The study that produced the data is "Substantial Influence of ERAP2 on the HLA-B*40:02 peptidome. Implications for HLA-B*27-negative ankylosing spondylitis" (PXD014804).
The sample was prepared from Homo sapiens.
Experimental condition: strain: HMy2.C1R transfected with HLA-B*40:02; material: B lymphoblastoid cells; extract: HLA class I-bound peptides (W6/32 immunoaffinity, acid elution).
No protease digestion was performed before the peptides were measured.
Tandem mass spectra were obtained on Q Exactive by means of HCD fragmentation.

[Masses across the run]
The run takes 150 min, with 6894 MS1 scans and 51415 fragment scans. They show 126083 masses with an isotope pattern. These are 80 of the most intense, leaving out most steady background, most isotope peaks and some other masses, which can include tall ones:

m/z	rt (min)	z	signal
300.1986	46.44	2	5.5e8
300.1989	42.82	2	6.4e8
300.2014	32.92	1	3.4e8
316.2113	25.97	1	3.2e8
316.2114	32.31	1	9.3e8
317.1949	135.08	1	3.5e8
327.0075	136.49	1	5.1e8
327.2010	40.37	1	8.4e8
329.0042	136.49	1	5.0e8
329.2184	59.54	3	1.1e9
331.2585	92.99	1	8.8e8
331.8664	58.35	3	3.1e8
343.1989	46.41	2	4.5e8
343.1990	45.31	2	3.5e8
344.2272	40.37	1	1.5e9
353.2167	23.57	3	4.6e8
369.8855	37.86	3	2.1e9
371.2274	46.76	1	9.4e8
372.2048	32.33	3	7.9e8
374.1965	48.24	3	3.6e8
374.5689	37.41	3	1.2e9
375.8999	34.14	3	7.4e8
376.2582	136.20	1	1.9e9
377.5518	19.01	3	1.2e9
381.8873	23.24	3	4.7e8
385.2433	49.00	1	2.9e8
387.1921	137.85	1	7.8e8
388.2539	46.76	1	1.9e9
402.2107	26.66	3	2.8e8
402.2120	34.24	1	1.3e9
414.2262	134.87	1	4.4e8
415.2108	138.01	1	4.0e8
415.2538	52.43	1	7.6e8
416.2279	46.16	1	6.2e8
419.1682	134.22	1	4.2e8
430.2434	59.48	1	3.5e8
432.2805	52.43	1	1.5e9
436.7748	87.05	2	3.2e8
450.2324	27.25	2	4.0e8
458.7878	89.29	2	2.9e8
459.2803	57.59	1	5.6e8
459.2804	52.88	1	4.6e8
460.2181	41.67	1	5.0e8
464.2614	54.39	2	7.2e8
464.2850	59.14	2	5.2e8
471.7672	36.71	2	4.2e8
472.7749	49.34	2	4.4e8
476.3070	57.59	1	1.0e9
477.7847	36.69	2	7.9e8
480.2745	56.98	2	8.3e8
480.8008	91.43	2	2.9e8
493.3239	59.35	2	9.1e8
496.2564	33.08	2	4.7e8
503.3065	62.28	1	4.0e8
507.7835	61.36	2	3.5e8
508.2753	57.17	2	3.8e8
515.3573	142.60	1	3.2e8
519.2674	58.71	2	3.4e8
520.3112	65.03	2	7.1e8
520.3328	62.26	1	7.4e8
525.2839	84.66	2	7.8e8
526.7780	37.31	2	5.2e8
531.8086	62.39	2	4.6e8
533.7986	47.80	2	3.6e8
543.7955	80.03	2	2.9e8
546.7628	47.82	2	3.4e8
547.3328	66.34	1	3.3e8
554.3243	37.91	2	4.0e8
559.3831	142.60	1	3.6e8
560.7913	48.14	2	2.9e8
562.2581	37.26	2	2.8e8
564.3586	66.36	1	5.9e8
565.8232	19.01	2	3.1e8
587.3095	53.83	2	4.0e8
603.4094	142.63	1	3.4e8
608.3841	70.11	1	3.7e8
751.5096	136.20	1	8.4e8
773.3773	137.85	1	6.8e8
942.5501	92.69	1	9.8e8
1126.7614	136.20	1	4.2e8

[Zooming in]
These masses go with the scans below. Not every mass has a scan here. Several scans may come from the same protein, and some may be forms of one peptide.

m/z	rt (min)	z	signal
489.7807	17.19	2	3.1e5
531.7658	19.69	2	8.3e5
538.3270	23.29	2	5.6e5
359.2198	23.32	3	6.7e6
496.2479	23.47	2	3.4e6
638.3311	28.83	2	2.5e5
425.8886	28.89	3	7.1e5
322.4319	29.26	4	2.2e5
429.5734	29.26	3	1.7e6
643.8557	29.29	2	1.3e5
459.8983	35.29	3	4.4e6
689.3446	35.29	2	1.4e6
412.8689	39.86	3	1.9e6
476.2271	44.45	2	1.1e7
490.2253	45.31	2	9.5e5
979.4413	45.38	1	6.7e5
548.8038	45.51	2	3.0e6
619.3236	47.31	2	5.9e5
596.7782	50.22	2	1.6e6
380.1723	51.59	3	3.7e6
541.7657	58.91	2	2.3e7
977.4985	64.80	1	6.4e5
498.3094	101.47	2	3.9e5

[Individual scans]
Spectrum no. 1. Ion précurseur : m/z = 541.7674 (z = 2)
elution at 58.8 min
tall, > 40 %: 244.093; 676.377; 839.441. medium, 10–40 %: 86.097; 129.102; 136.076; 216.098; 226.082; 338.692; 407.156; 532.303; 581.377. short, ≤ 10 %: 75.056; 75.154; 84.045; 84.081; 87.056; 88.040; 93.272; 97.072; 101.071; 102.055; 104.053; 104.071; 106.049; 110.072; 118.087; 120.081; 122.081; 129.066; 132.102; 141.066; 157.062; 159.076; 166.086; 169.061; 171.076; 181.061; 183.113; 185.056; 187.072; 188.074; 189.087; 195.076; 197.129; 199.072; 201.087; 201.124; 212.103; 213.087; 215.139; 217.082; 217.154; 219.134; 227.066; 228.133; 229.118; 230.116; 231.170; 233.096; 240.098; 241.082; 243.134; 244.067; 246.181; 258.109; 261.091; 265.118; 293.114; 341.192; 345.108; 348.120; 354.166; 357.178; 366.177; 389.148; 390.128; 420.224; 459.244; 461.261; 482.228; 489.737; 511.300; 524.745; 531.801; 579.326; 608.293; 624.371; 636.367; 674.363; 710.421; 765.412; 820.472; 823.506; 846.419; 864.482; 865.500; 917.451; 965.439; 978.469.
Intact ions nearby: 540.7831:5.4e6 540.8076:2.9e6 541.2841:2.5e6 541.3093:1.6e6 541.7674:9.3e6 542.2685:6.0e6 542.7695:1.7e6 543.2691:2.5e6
Peak labels:
y1	166.086
y5	579.326
y6	676.377
y6²⁺	338.692
y7	839.441
y7²⁺	420.224
b2	244.093
b3	407.156
b7	846.419
b8	917.451
b2-H2O	226.082
b2-NH3	227.066
b3-H2O	389.148
b3-NH3	390.128
a1	87.056
a2	216.098
internal EY-CO	265.118
internal EY	293.114
internal PSR	341.192
internal PSRVA	511.300
E-H2O immonium	84.045
E immonium	102.055
F immonium	120.081
Y immonium	136.076
Best candidate: NEYPSRVAF
Reliability: very strong
From: Synaptobrevin homolog YKT6 (YKT6, O15498)

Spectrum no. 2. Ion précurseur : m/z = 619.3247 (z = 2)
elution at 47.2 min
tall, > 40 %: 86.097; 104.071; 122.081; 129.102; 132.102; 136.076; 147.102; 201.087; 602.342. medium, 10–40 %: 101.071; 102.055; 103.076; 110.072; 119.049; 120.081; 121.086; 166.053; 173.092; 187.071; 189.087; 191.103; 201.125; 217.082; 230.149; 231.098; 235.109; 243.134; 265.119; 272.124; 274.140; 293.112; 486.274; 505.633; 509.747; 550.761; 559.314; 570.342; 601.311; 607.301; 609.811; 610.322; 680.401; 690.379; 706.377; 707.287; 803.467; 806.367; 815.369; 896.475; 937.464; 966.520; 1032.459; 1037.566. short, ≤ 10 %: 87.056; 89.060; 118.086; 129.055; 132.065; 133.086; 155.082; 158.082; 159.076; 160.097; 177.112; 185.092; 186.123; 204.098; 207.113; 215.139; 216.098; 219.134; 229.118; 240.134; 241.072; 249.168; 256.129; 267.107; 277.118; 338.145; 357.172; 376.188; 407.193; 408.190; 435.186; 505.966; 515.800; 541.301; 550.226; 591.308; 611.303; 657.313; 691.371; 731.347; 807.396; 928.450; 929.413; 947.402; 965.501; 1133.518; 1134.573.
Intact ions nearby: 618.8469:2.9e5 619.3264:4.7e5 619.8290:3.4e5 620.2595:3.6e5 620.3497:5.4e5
Peak labels:
y2	204.098
y7	690.379
y8	803.467
y9	966.520
y10	1037.566
b2	201.087
b3	272.124
b4	435.186
y2-NH3	187.071
a2	173.092
a4	407.193
p-H2O²⁺	610.322
L/I immonium	86.097
N immonium	87.056
E immonium	102.055
Y immonium	136.076
Best candidate: AEAYLGKTVTNA
Reliability: strong
From: Heat shock cognate 71 kDa protein (HSPA8, P11142)

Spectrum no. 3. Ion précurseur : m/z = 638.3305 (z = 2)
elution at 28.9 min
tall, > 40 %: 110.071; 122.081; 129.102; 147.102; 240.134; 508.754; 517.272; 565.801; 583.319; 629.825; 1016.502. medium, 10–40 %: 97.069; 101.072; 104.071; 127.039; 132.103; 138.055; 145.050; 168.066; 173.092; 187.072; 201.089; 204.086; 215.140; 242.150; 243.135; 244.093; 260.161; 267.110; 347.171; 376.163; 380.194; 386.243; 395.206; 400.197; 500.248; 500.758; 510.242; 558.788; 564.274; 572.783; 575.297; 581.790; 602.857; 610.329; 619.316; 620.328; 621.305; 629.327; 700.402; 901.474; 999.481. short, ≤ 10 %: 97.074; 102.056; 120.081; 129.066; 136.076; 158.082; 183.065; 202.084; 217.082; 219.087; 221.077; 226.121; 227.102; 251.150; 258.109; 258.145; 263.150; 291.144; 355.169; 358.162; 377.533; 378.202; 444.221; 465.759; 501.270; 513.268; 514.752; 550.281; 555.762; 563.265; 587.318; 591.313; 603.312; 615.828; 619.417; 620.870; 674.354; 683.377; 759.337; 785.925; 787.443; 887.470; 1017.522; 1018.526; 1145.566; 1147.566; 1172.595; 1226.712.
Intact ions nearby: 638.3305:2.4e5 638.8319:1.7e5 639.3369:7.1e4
Peak labels:
y1	132.103
y2	260.161
y9	1018.526
y10	1147.566
b2	258.145
b3	386.243
b5	587.318
b6	700.402
b7	787.443
b8	901.474
b9	1016.502
b9²⁺	508.754
b10²⁺	572.783
y2-H2O	242.150
y2-NH3	243.135
y3-NH3	358.162
y9-H2O²⁺	500.758
b2-H2O	240.134
b6-NH3	683.377
b9-NH3	999.481
b9-NH3²⁺	500.248
b10-NH3²⁺	564.274
p-H2O²⁺	629.327
p-NH3²⁺	629.825
Q immonium	101.072
E immonium	102.056
Best candidate: KEKSNISNDQL
Reliability: very strong
From: Fanconi anemia group D2 protein (FANCD2, Q9BXW9)

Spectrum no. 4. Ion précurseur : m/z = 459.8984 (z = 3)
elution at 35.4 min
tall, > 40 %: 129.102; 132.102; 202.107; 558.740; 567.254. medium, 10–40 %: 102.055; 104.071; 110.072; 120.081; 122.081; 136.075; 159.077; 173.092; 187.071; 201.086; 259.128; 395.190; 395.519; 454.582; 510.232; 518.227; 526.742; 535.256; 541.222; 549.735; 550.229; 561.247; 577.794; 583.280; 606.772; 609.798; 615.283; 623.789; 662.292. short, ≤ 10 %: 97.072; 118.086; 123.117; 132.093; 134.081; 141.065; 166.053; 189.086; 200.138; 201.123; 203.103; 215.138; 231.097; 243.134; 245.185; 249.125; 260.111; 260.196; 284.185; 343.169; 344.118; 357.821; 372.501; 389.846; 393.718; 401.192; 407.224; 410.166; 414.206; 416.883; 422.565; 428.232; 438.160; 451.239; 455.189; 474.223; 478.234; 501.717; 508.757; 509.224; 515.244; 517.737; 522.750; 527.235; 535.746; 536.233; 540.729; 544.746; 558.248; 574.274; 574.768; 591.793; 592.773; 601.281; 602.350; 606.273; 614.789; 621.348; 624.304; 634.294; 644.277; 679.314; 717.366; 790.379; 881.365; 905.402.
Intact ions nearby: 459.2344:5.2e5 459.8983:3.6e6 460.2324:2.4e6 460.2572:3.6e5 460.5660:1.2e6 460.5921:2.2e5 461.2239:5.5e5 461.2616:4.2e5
Peak labels:
y1	132.102
y2	245.185
b2	187.071
b3	343.169
b4	414.206
b5	561.247
b6	662.292
b7	790.379
b8	905.402
b9²⁺	510.232
b10²⁺	567.254
b11²⁺	623.789
y8-NH3²⁺	474.223
b6-H2O	644.277
b9-NH3²⁺	501.717
b10-H2O²⁺	558.248
b10-NH3²⁺	558.740
b11-H2O²⁺	614.789
b11-NH3²⁺	615.283
a2	159.077
a6	634.294
internal DNN	344.118
E immonium	102.055
Best candidate: GERAM[Oxidation]TKDNNLL
Reliability: very strong
From: Heat shock cognate 71 kDa protein (HSPA8, P11142) (or a close relative)

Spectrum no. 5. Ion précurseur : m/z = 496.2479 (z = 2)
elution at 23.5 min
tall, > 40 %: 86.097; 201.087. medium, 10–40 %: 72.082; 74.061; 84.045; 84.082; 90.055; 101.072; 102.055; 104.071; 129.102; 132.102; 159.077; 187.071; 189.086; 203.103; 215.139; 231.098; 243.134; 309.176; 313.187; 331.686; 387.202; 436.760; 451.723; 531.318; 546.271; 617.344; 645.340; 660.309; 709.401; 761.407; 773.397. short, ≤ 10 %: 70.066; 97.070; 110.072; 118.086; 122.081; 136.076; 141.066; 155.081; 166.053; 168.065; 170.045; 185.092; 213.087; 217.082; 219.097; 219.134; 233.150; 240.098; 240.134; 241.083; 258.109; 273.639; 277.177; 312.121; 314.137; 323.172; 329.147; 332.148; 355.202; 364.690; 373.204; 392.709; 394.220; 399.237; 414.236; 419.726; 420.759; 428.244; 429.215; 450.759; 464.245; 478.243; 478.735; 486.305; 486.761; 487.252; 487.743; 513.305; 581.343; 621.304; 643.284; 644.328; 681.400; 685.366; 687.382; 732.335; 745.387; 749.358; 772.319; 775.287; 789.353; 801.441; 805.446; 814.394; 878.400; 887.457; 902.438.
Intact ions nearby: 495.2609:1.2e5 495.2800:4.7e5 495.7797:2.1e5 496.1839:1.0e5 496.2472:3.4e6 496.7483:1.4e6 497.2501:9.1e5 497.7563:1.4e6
Peak labels:
y1	90.055
y2	219.097
y6	749.358
y7	878.400
b2	243.134
b3	399.237
b4	546.271
b4²⁺	273.639
b5	645.340
b5²⁺	323.172
b6	773.397
b6²⁺	387.202
b7	902.438
b7²⁺	451.723
y2-H2O	201.087
y3-H2O	329.147
y6-CH4SO	685.366
y6-NH3	732.335
b5-CH4SO	581.343
b6-CH4SO	709.401
a2	215.139
a5	617.344
p-CH4SO²⁺	464.245
V immonium	72.082
E-H2O immonium	84.045
L/I immonium	86.097
Q immonium	101.072
E immonium	102.055
Best candidate: IERM[Oxidation]VQEA
Reliability: very strong
From: Heat shock cognate 71 kDa protein (HSPA8, P11142) (or a close relative)

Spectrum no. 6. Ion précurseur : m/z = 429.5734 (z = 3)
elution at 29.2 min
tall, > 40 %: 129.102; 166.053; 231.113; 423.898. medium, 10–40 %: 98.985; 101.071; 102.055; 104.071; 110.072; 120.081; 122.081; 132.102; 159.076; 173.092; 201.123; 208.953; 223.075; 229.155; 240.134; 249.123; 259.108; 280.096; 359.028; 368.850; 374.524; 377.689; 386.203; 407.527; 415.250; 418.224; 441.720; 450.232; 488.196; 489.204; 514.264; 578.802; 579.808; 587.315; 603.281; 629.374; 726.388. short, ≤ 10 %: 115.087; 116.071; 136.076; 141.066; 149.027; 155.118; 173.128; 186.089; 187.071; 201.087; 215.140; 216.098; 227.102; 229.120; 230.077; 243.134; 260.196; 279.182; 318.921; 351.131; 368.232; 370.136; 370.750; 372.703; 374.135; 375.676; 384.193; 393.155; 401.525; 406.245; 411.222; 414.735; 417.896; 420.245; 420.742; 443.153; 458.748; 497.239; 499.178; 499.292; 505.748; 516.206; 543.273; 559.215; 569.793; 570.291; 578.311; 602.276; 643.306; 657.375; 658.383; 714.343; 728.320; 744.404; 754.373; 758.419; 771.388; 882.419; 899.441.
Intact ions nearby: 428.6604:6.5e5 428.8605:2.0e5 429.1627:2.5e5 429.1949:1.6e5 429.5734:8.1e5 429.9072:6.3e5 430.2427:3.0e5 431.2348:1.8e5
Peak labels:
y1	132.102
y2	260.196
y9²⁺	579.808
b6²⁺	386.203
b7²⁺	450.232
b8²⁺	514.264
b9²⁺	578.311
y4-NH3	499.292
b2-H2O	240.134
b6-NH3	754.373
b6-NH3²⁺	377.689
b7-NH3²⁺	441.720
b8-NH3²⁺	505.748
b9-NH3²⁺	569.793
p-NH3³⁺	423.898
Q immonium	101.071
E immonium	102.055
b9-NH3²⁺ M+1	570.291
Best candidate: KERELDQQKL
Reliability: very strong
From: Transcription factor E2F5 (E2F5, Q15329)

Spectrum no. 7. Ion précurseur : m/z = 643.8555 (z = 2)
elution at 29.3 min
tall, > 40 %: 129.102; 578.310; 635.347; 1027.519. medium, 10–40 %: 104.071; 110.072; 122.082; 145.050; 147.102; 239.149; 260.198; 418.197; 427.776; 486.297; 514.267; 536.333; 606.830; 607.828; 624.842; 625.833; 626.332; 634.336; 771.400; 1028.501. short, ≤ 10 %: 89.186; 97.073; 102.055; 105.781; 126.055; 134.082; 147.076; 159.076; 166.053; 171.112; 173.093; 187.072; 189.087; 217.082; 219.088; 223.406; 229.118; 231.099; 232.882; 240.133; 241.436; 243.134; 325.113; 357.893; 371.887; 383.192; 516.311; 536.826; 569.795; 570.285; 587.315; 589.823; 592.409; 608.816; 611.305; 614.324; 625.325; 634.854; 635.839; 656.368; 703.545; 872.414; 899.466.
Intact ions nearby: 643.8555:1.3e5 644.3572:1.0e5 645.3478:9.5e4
The same neutral mass as scan 6, in a different charge state and at about the same time. The peaks in common include that scan's b8²⁺, b9²⁺ and y2.
Peak labels:
y2	260.198
y4	516.311
b5	656.368
b6	771.400
b7	899.466
b8	1027.519
b8²⁺	514.267
b9²⁺	578.310
y5-NH3	614.324
b2-H2O	240.133
b9-NH3²⁺	569.795
p-H2O²⁺	634.854
p-NH3²⁺	635.347
E immonium	102.055
Best candidate: KERELDQQKL
Reliability: very strong
From: Transcription factor E2F5 (E2F5, Q15329)

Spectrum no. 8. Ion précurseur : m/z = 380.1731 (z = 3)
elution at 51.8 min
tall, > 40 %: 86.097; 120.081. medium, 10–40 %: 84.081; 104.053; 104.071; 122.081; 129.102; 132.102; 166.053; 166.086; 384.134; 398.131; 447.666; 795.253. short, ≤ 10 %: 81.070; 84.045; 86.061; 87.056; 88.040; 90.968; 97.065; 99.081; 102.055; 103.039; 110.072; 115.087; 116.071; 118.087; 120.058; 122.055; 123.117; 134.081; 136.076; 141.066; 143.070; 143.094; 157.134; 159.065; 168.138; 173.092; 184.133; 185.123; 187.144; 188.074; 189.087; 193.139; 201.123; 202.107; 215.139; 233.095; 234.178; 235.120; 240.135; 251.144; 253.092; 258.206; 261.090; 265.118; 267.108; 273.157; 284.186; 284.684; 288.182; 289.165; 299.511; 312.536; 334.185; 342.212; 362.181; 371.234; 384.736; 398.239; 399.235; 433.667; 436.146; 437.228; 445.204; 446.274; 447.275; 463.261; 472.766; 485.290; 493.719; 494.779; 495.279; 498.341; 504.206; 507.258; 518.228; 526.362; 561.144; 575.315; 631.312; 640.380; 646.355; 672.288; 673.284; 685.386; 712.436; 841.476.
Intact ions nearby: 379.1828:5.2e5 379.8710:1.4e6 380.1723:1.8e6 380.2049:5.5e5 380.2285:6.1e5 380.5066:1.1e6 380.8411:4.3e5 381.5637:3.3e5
Peak labels: -
Best candidate: not identified

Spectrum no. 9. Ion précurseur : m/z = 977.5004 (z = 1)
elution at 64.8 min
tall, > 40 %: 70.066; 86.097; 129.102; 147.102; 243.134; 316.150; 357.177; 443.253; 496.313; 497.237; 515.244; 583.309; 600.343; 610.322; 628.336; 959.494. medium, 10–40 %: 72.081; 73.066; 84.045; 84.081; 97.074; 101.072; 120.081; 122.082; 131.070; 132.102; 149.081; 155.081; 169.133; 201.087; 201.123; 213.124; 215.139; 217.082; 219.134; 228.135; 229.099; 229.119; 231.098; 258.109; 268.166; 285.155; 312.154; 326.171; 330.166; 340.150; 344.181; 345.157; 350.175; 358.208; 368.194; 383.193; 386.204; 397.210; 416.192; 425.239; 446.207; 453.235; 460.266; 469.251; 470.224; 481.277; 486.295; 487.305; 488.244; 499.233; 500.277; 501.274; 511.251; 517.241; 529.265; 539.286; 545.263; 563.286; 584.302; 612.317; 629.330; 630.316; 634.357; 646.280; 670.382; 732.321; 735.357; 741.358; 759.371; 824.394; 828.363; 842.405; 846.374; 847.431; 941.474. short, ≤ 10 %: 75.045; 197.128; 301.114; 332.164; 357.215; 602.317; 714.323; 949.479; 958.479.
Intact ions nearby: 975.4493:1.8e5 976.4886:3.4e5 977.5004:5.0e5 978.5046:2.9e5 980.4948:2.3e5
Peak labels:
y2	219.134
y3	350.175
y6	563.286
b2	243.134
b3	344.181
b6	529.265
b7	628.336
b8	759.371
y2-H2O	201.123
y3-H2O	332.164
b6-H2O	511.251
b7-H2O	610.322
b8-H2O	741.358
b9-H2O	842.405
a2	215.139
p-H2O	959.494
internal AGGV	285.155
internal GGVM	345.157
V immonium	72.081
E-H2O immonium	84.045
L/I immonium	86.097
Best candidate: IETAGGVMTV
Reliability: very strong
From: Heat shock cognate 71 kDa protein (HSPA8, P11142)

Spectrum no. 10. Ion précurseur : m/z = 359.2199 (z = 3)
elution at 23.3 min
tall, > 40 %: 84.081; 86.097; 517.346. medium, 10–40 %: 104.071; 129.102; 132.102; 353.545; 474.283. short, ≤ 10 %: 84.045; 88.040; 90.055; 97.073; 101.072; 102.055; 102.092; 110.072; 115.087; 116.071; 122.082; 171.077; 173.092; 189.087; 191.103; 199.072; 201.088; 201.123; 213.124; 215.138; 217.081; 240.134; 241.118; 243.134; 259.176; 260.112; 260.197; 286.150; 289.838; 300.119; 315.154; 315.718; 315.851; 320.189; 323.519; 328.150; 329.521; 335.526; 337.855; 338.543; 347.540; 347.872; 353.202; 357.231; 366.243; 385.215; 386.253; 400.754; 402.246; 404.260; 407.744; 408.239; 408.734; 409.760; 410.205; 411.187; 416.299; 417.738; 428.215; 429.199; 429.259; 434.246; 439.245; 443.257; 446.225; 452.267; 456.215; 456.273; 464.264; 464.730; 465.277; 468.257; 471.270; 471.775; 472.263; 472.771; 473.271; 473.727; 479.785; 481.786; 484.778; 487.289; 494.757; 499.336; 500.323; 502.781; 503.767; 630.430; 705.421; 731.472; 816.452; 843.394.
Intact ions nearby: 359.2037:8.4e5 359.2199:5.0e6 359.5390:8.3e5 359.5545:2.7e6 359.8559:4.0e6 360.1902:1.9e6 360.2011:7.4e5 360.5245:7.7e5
Peak labels:
y1	132.102
y2	260.197
y3	416.299
y4	517.346
y4²⁺	259.176
y5	630.430
y5²⁺	315.718
y6	731.472
y6²⁺	366.243
y7²⁺	409.760
y8²⁺	474.283
b3²⁺	173.092
b4	446.225
b7	816.452
b7²⁺	408.734
y4-H2O	499.336
y4-NH3	500.323
y7-H2O²⁺	400.754
y8-H2O²⁺	465.277
b2-H2O	240.134
b2-NH3	241.118
b3-NH3	328.150
b4-H2O	428.215
b4-NH3	429.199
b8-NH3²⁺	464.264
p-NH3³⁺	353.545
internal ST-H2O	171.077
internal ST	189.087
internal ES-H2O	199.072
internal TI	215.138
internal ES	217.081
internal TRK	386.253
E-H2O immonium	84.045
K-NH3 immonium	84.081
L/I immonium	86.097
E immonium	102.055
Best candidate: KESTITRKL
Reliability: very strong
From: Fatty acid-binding protein 5 (FABP5, Q01469) (or a close relative)

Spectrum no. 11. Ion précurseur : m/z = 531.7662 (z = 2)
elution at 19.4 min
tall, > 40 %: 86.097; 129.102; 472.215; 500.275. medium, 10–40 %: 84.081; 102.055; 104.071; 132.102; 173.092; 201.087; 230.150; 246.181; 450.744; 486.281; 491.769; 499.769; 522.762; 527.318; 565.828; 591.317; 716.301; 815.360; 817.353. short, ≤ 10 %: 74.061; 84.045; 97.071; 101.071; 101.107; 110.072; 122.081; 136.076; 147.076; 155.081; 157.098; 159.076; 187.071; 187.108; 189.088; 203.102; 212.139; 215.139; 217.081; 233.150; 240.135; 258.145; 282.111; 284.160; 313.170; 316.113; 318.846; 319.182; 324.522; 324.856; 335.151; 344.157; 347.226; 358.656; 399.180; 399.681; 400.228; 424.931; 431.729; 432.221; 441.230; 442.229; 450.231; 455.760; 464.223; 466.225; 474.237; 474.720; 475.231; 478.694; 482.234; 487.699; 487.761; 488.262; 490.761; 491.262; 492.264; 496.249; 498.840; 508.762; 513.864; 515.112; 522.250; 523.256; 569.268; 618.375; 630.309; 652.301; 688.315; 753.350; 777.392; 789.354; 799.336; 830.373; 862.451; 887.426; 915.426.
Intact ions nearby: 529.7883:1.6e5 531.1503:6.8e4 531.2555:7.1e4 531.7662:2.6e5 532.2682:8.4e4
Peak labels:
y2	246.181
y3	347.226
y5	591.317
b4	472.215
b5	569.268
b6	716.301
b6²⁺	358.656
b7	817.353
y5-CH4SO	527.318
b6-CH4SO	652.301
b7-CH4SO	753.350
b7-H2O	799.336
b8-H2O²⁺	464.223
a7	789.354
p-CH4SO²⁺	499.769
p-H2O²⁺	522.762
p-NH3²⁺	523.256
internal EAD	316.113
internal PM[Oxidation]TK	474.237
T immonium	74.061
E-H2O immonium	84.045
K-NH3 immonium	84.081
K immonium	101.107
E immonium	102.055
p-CH4SO²⁺ M+1	500.275
Best candidate: READPM[Oxidation]TKV
Reliability: very strong
From: Synaptobrevin homolog YKT6 (YKT6, O15498)

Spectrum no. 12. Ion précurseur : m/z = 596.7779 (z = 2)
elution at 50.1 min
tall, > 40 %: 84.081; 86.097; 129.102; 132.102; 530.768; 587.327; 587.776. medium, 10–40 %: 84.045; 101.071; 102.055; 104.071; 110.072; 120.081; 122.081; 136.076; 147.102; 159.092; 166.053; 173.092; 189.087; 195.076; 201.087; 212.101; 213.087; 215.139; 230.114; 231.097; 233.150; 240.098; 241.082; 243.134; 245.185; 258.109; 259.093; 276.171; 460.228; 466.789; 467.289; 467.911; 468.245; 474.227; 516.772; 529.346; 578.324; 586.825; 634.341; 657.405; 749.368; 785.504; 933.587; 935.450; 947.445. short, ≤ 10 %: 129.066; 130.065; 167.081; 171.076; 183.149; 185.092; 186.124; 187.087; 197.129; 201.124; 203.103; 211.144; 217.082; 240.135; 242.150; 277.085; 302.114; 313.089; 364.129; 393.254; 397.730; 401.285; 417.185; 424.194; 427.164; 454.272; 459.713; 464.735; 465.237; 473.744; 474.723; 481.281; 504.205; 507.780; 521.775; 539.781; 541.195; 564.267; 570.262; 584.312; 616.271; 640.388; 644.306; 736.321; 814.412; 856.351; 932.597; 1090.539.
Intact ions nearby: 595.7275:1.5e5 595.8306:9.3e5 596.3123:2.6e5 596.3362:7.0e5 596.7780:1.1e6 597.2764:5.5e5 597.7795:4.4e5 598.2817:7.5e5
Peak labels:
y1	132.102
y2	233.150
y6	634.341
y7	749.368
y8	935.450
b2	258.109
y2-H2O	215.139
y8-NH3²⁺	459.713
b2-H2O	240.098
b2-NH3	241.082
b3-NH3	427.164
b7-NH3	856.351
a1	101.071
a2	230.114
p-H2O²⁺	587.776
E-H2O immonium	84.045
K-NH3 immonium	84.081
L/I immonium	86.097
E immonium	102.055
W immonium	159.092
Best candidate: QEWDGKESTI
Reliability: strong
From: Fatty acid-binding protein 5 (FABP5, Q01469) (or a close relative)
Looks chimeric with: EEFKQQRLL (2+), giving y2 245.185, b2 259.093, y3 401.285, y4 529.346, y5 657.405, y6 785.504

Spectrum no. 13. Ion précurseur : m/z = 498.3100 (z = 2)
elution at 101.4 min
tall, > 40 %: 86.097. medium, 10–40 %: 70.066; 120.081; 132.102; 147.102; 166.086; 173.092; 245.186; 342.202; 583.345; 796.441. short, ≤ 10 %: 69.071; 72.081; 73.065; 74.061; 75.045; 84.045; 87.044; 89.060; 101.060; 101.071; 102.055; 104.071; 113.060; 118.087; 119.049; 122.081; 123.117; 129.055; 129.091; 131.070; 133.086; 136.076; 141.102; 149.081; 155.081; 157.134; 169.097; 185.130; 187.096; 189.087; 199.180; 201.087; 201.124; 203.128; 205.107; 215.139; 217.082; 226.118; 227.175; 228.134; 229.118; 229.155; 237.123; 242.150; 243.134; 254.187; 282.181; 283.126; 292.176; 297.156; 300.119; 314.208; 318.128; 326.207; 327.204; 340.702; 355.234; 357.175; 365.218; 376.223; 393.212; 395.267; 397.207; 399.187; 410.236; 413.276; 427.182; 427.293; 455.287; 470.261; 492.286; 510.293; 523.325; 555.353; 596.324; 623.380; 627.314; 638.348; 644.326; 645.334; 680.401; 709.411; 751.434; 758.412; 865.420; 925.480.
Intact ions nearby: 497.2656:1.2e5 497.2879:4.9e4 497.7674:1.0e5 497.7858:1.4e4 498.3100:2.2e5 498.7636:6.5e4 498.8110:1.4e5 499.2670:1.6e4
Peak labels:
y1	132.102
y2	245.186
y4	413.276
b2	229.118
b3	342.202
b4	455.287
b5	583.345
b6	680.401
b7	751.434
y2-H2O	227.175
y4-H2O	395.267
a2	201.124
a3	314.208
a4	427.293
a5	555.353
internal PA-CO	141.102
internal AI-CO	157.134
internal PA	169.097
internal AI	185.130
internal QP	226.118
internal LQ	242.150
internal PAI	282.181
internal QPA	297.156
internal ILQ	355.234
internal DILQ	470.261
P immonium	70.066
Q-NH3 immonium	84.045
L/I immonium	86.097
Q immonium	101.071
Best candidate: IDILQPAII
Reliability: very strong
From: Fanconi anemia group D2 protein (FANCD2, Q9BXW9)

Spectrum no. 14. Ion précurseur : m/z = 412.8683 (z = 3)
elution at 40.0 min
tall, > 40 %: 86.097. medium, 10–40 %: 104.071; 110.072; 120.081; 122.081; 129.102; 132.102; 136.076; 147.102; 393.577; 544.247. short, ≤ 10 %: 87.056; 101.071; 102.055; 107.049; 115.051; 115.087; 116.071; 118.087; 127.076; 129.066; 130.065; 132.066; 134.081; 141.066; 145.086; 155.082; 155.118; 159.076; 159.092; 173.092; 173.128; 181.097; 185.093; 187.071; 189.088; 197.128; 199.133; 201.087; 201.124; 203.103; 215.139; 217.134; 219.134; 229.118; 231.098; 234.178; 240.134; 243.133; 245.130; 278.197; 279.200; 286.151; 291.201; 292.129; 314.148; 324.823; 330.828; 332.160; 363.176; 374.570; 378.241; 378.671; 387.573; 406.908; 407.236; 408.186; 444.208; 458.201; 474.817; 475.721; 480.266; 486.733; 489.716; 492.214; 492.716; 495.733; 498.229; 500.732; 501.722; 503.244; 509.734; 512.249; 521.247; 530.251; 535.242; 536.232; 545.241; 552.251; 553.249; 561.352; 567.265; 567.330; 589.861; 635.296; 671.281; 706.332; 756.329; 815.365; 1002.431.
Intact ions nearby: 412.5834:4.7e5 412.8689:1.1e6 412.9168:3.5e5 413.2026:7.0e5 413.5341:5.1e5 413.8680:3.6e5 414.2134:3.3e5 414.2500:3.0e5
Peak labels: -
Best candidate: no peptide assigned

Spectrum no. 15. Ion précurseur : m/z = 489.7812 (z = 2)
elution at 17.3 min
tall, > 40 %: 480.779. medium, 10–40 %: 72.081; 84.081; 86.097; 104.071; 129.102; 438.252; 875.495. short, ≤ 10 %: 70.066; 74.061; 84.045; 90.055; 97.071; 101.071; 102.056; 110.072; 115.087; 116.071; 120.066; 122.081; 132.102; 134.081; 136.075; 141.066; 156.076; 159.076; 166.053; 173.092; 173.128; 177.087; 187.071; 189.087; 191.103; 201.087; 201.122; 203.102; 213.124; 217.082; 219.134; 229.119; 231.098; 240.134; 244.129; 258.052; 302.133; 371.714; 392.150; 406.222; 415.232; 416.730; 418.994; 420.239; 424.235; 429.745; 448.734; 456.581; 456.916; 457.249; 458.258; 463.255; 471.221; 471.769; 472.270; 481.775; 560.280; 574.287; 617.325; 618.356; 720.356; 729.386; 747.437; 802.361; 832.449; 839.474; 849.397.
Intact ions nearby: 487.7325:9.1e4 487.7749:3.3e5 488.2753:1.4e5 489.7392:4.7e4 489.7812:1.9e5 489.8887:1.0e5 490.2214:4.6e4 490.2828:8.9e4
Peak labels: -
Best candidate: not identified

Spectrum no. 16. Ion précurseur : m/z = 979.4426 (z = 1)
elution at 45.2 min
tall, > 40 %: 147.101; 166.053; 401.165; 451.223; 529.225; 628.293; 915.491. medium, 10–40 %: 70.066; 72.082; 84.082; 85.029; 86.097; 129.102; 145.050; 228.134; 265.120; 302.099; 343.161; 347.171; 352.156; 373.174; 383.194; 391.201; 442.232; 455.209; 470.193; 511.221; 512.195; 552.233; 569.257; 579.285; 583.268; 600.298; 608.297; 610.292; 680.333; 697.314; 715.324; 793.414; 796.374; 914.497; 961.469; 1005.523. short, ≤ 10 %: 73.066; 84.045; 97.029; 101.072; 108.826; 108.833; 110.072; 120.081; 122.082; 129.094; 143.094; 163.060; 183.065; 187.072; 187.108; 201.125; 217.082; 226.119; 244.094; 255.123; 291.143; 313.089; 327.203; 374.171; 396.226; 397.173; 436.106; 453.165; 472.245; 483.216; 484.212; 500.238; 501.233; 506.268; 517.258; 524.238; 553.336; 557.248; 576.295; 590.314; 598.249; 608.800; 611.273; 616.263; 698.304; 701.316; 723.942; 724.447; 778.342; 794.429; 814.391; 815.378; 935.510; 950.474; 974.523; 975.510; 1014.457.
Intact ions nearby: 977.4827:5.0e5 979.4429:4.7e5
Peak labels:
y1	166.053
y2	265.120
y3	352.156
y4	451.223
y5	579.285
b2	187.072
b3	302.099
b4	401.165
b5	529.225
b6	628.293
b7	715.324
b8	814.391
y2-CH4SO	201.125
b5-H2O	511.221
b5-NH3	512.195
b6-H2O	610.292
b6-NH3	611.273
b7-H2O	697.314
b7-NH3	698.304
b8-H2O	796.374
a4	373.174
a5	501.233
a6	600.298
internal VQV	327.203
internal DVQ	343.161
internal DVQV	442.232
V immonium	72.082
E-H2O immonium	84.045
Q immonium	101.072
Best candidate: GEDVQVSVM[Oxidation]
Reliability: very strong
From: Eukaryotic translation initiation factor 5A-2 (EIF5A2, Q9GZV4)

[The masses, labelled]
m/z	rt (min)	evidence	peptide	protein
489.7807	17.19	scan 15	unlabelled	-
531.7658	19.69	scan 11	READPM[Oxidation]TKV	YKT6
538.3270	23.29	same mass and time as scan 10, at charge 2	KESTITRKL	FABP5 (or a close relative)
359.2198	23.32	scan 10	KESTITRKL	FABP5 (or a close relative)
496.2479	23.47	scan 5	IERM[Oxidation]VQEA	HSPA8 (or a close relative)
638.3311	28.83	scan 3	KEKSNISNDQL	FANCD2
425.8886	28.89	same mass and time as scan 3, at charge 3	KEKSNISNDQL	FANCD2
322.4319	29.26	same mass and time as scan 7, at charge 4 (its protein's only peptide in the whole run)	KERELDQQKL	E2F5 (rests on one peptide)
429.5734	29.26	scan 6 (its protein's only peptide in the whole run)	KERELDQQKL	E2F5 (rests on one peptide)
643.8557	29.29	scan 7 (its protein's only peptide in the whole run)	KERELDQQKL	E2F5 (rests on one peptide)
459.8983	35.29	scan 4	GERAM[Oxidation]TKDNNLL	HSPA8 (or a close relative)
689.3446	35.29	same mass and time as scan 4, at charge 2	GERAM[Oxidation]TKDNNLL	HSPA8 (or a close relative)
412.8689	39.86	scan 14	unlabelled	-
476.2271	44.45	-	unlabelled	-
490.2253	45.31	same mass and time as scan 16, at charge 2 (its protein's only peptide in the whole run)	GEDVQVSVM[Oxidation]	EIF5A2 (rests on one peptide)
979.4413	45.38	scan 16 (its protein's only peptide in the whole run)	GEDVQVSVM[Oxidation]	EIF5A2 (rests on one peptide)
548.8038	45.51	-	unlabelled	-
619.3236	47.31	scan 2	AEAYLGKTVTNA	HSPA8
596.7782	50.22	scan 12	QEWDGKESTI	FABP5 (or a close relative)
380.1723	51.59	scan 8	unlabelled	-
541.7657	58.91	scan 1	NEYPSRVAF	YKT6
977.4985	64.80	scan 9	IETAGGVMTV	HSPA8
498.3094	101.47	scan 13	IDILQPAII	FANCD2

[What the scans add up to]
- Scans 1 and 11: 2 peptides of Synaptobrevin homolog YKT6 (YKT6, O15498). These scans cover residues 83-91 and 134-142 of its 198 residues.
- Scans 2, 4, 5 and 9: 4 peptides of Heat shock cognate 71 kDa protein (HSPA8, P11142). These scans cover residues 131-142, 403-412, 445-456 and 515-522 of its 646 residues. 2 of the peptides could also come from a close relative.
- Scans 3 and 13: 2 peptides of Fanconi anemia group D2 protein (FANCD2, Q9BXW9). These scans cover residues 142-150 and 1172-1182 of its 1451 residues.
- Scans 10 and 12: 2 peptides of Fatty acid-binding protein 5 (FABP5, Q01469). These scans cover residues 98-111 of its 135 residues. Each could also come from a close relative.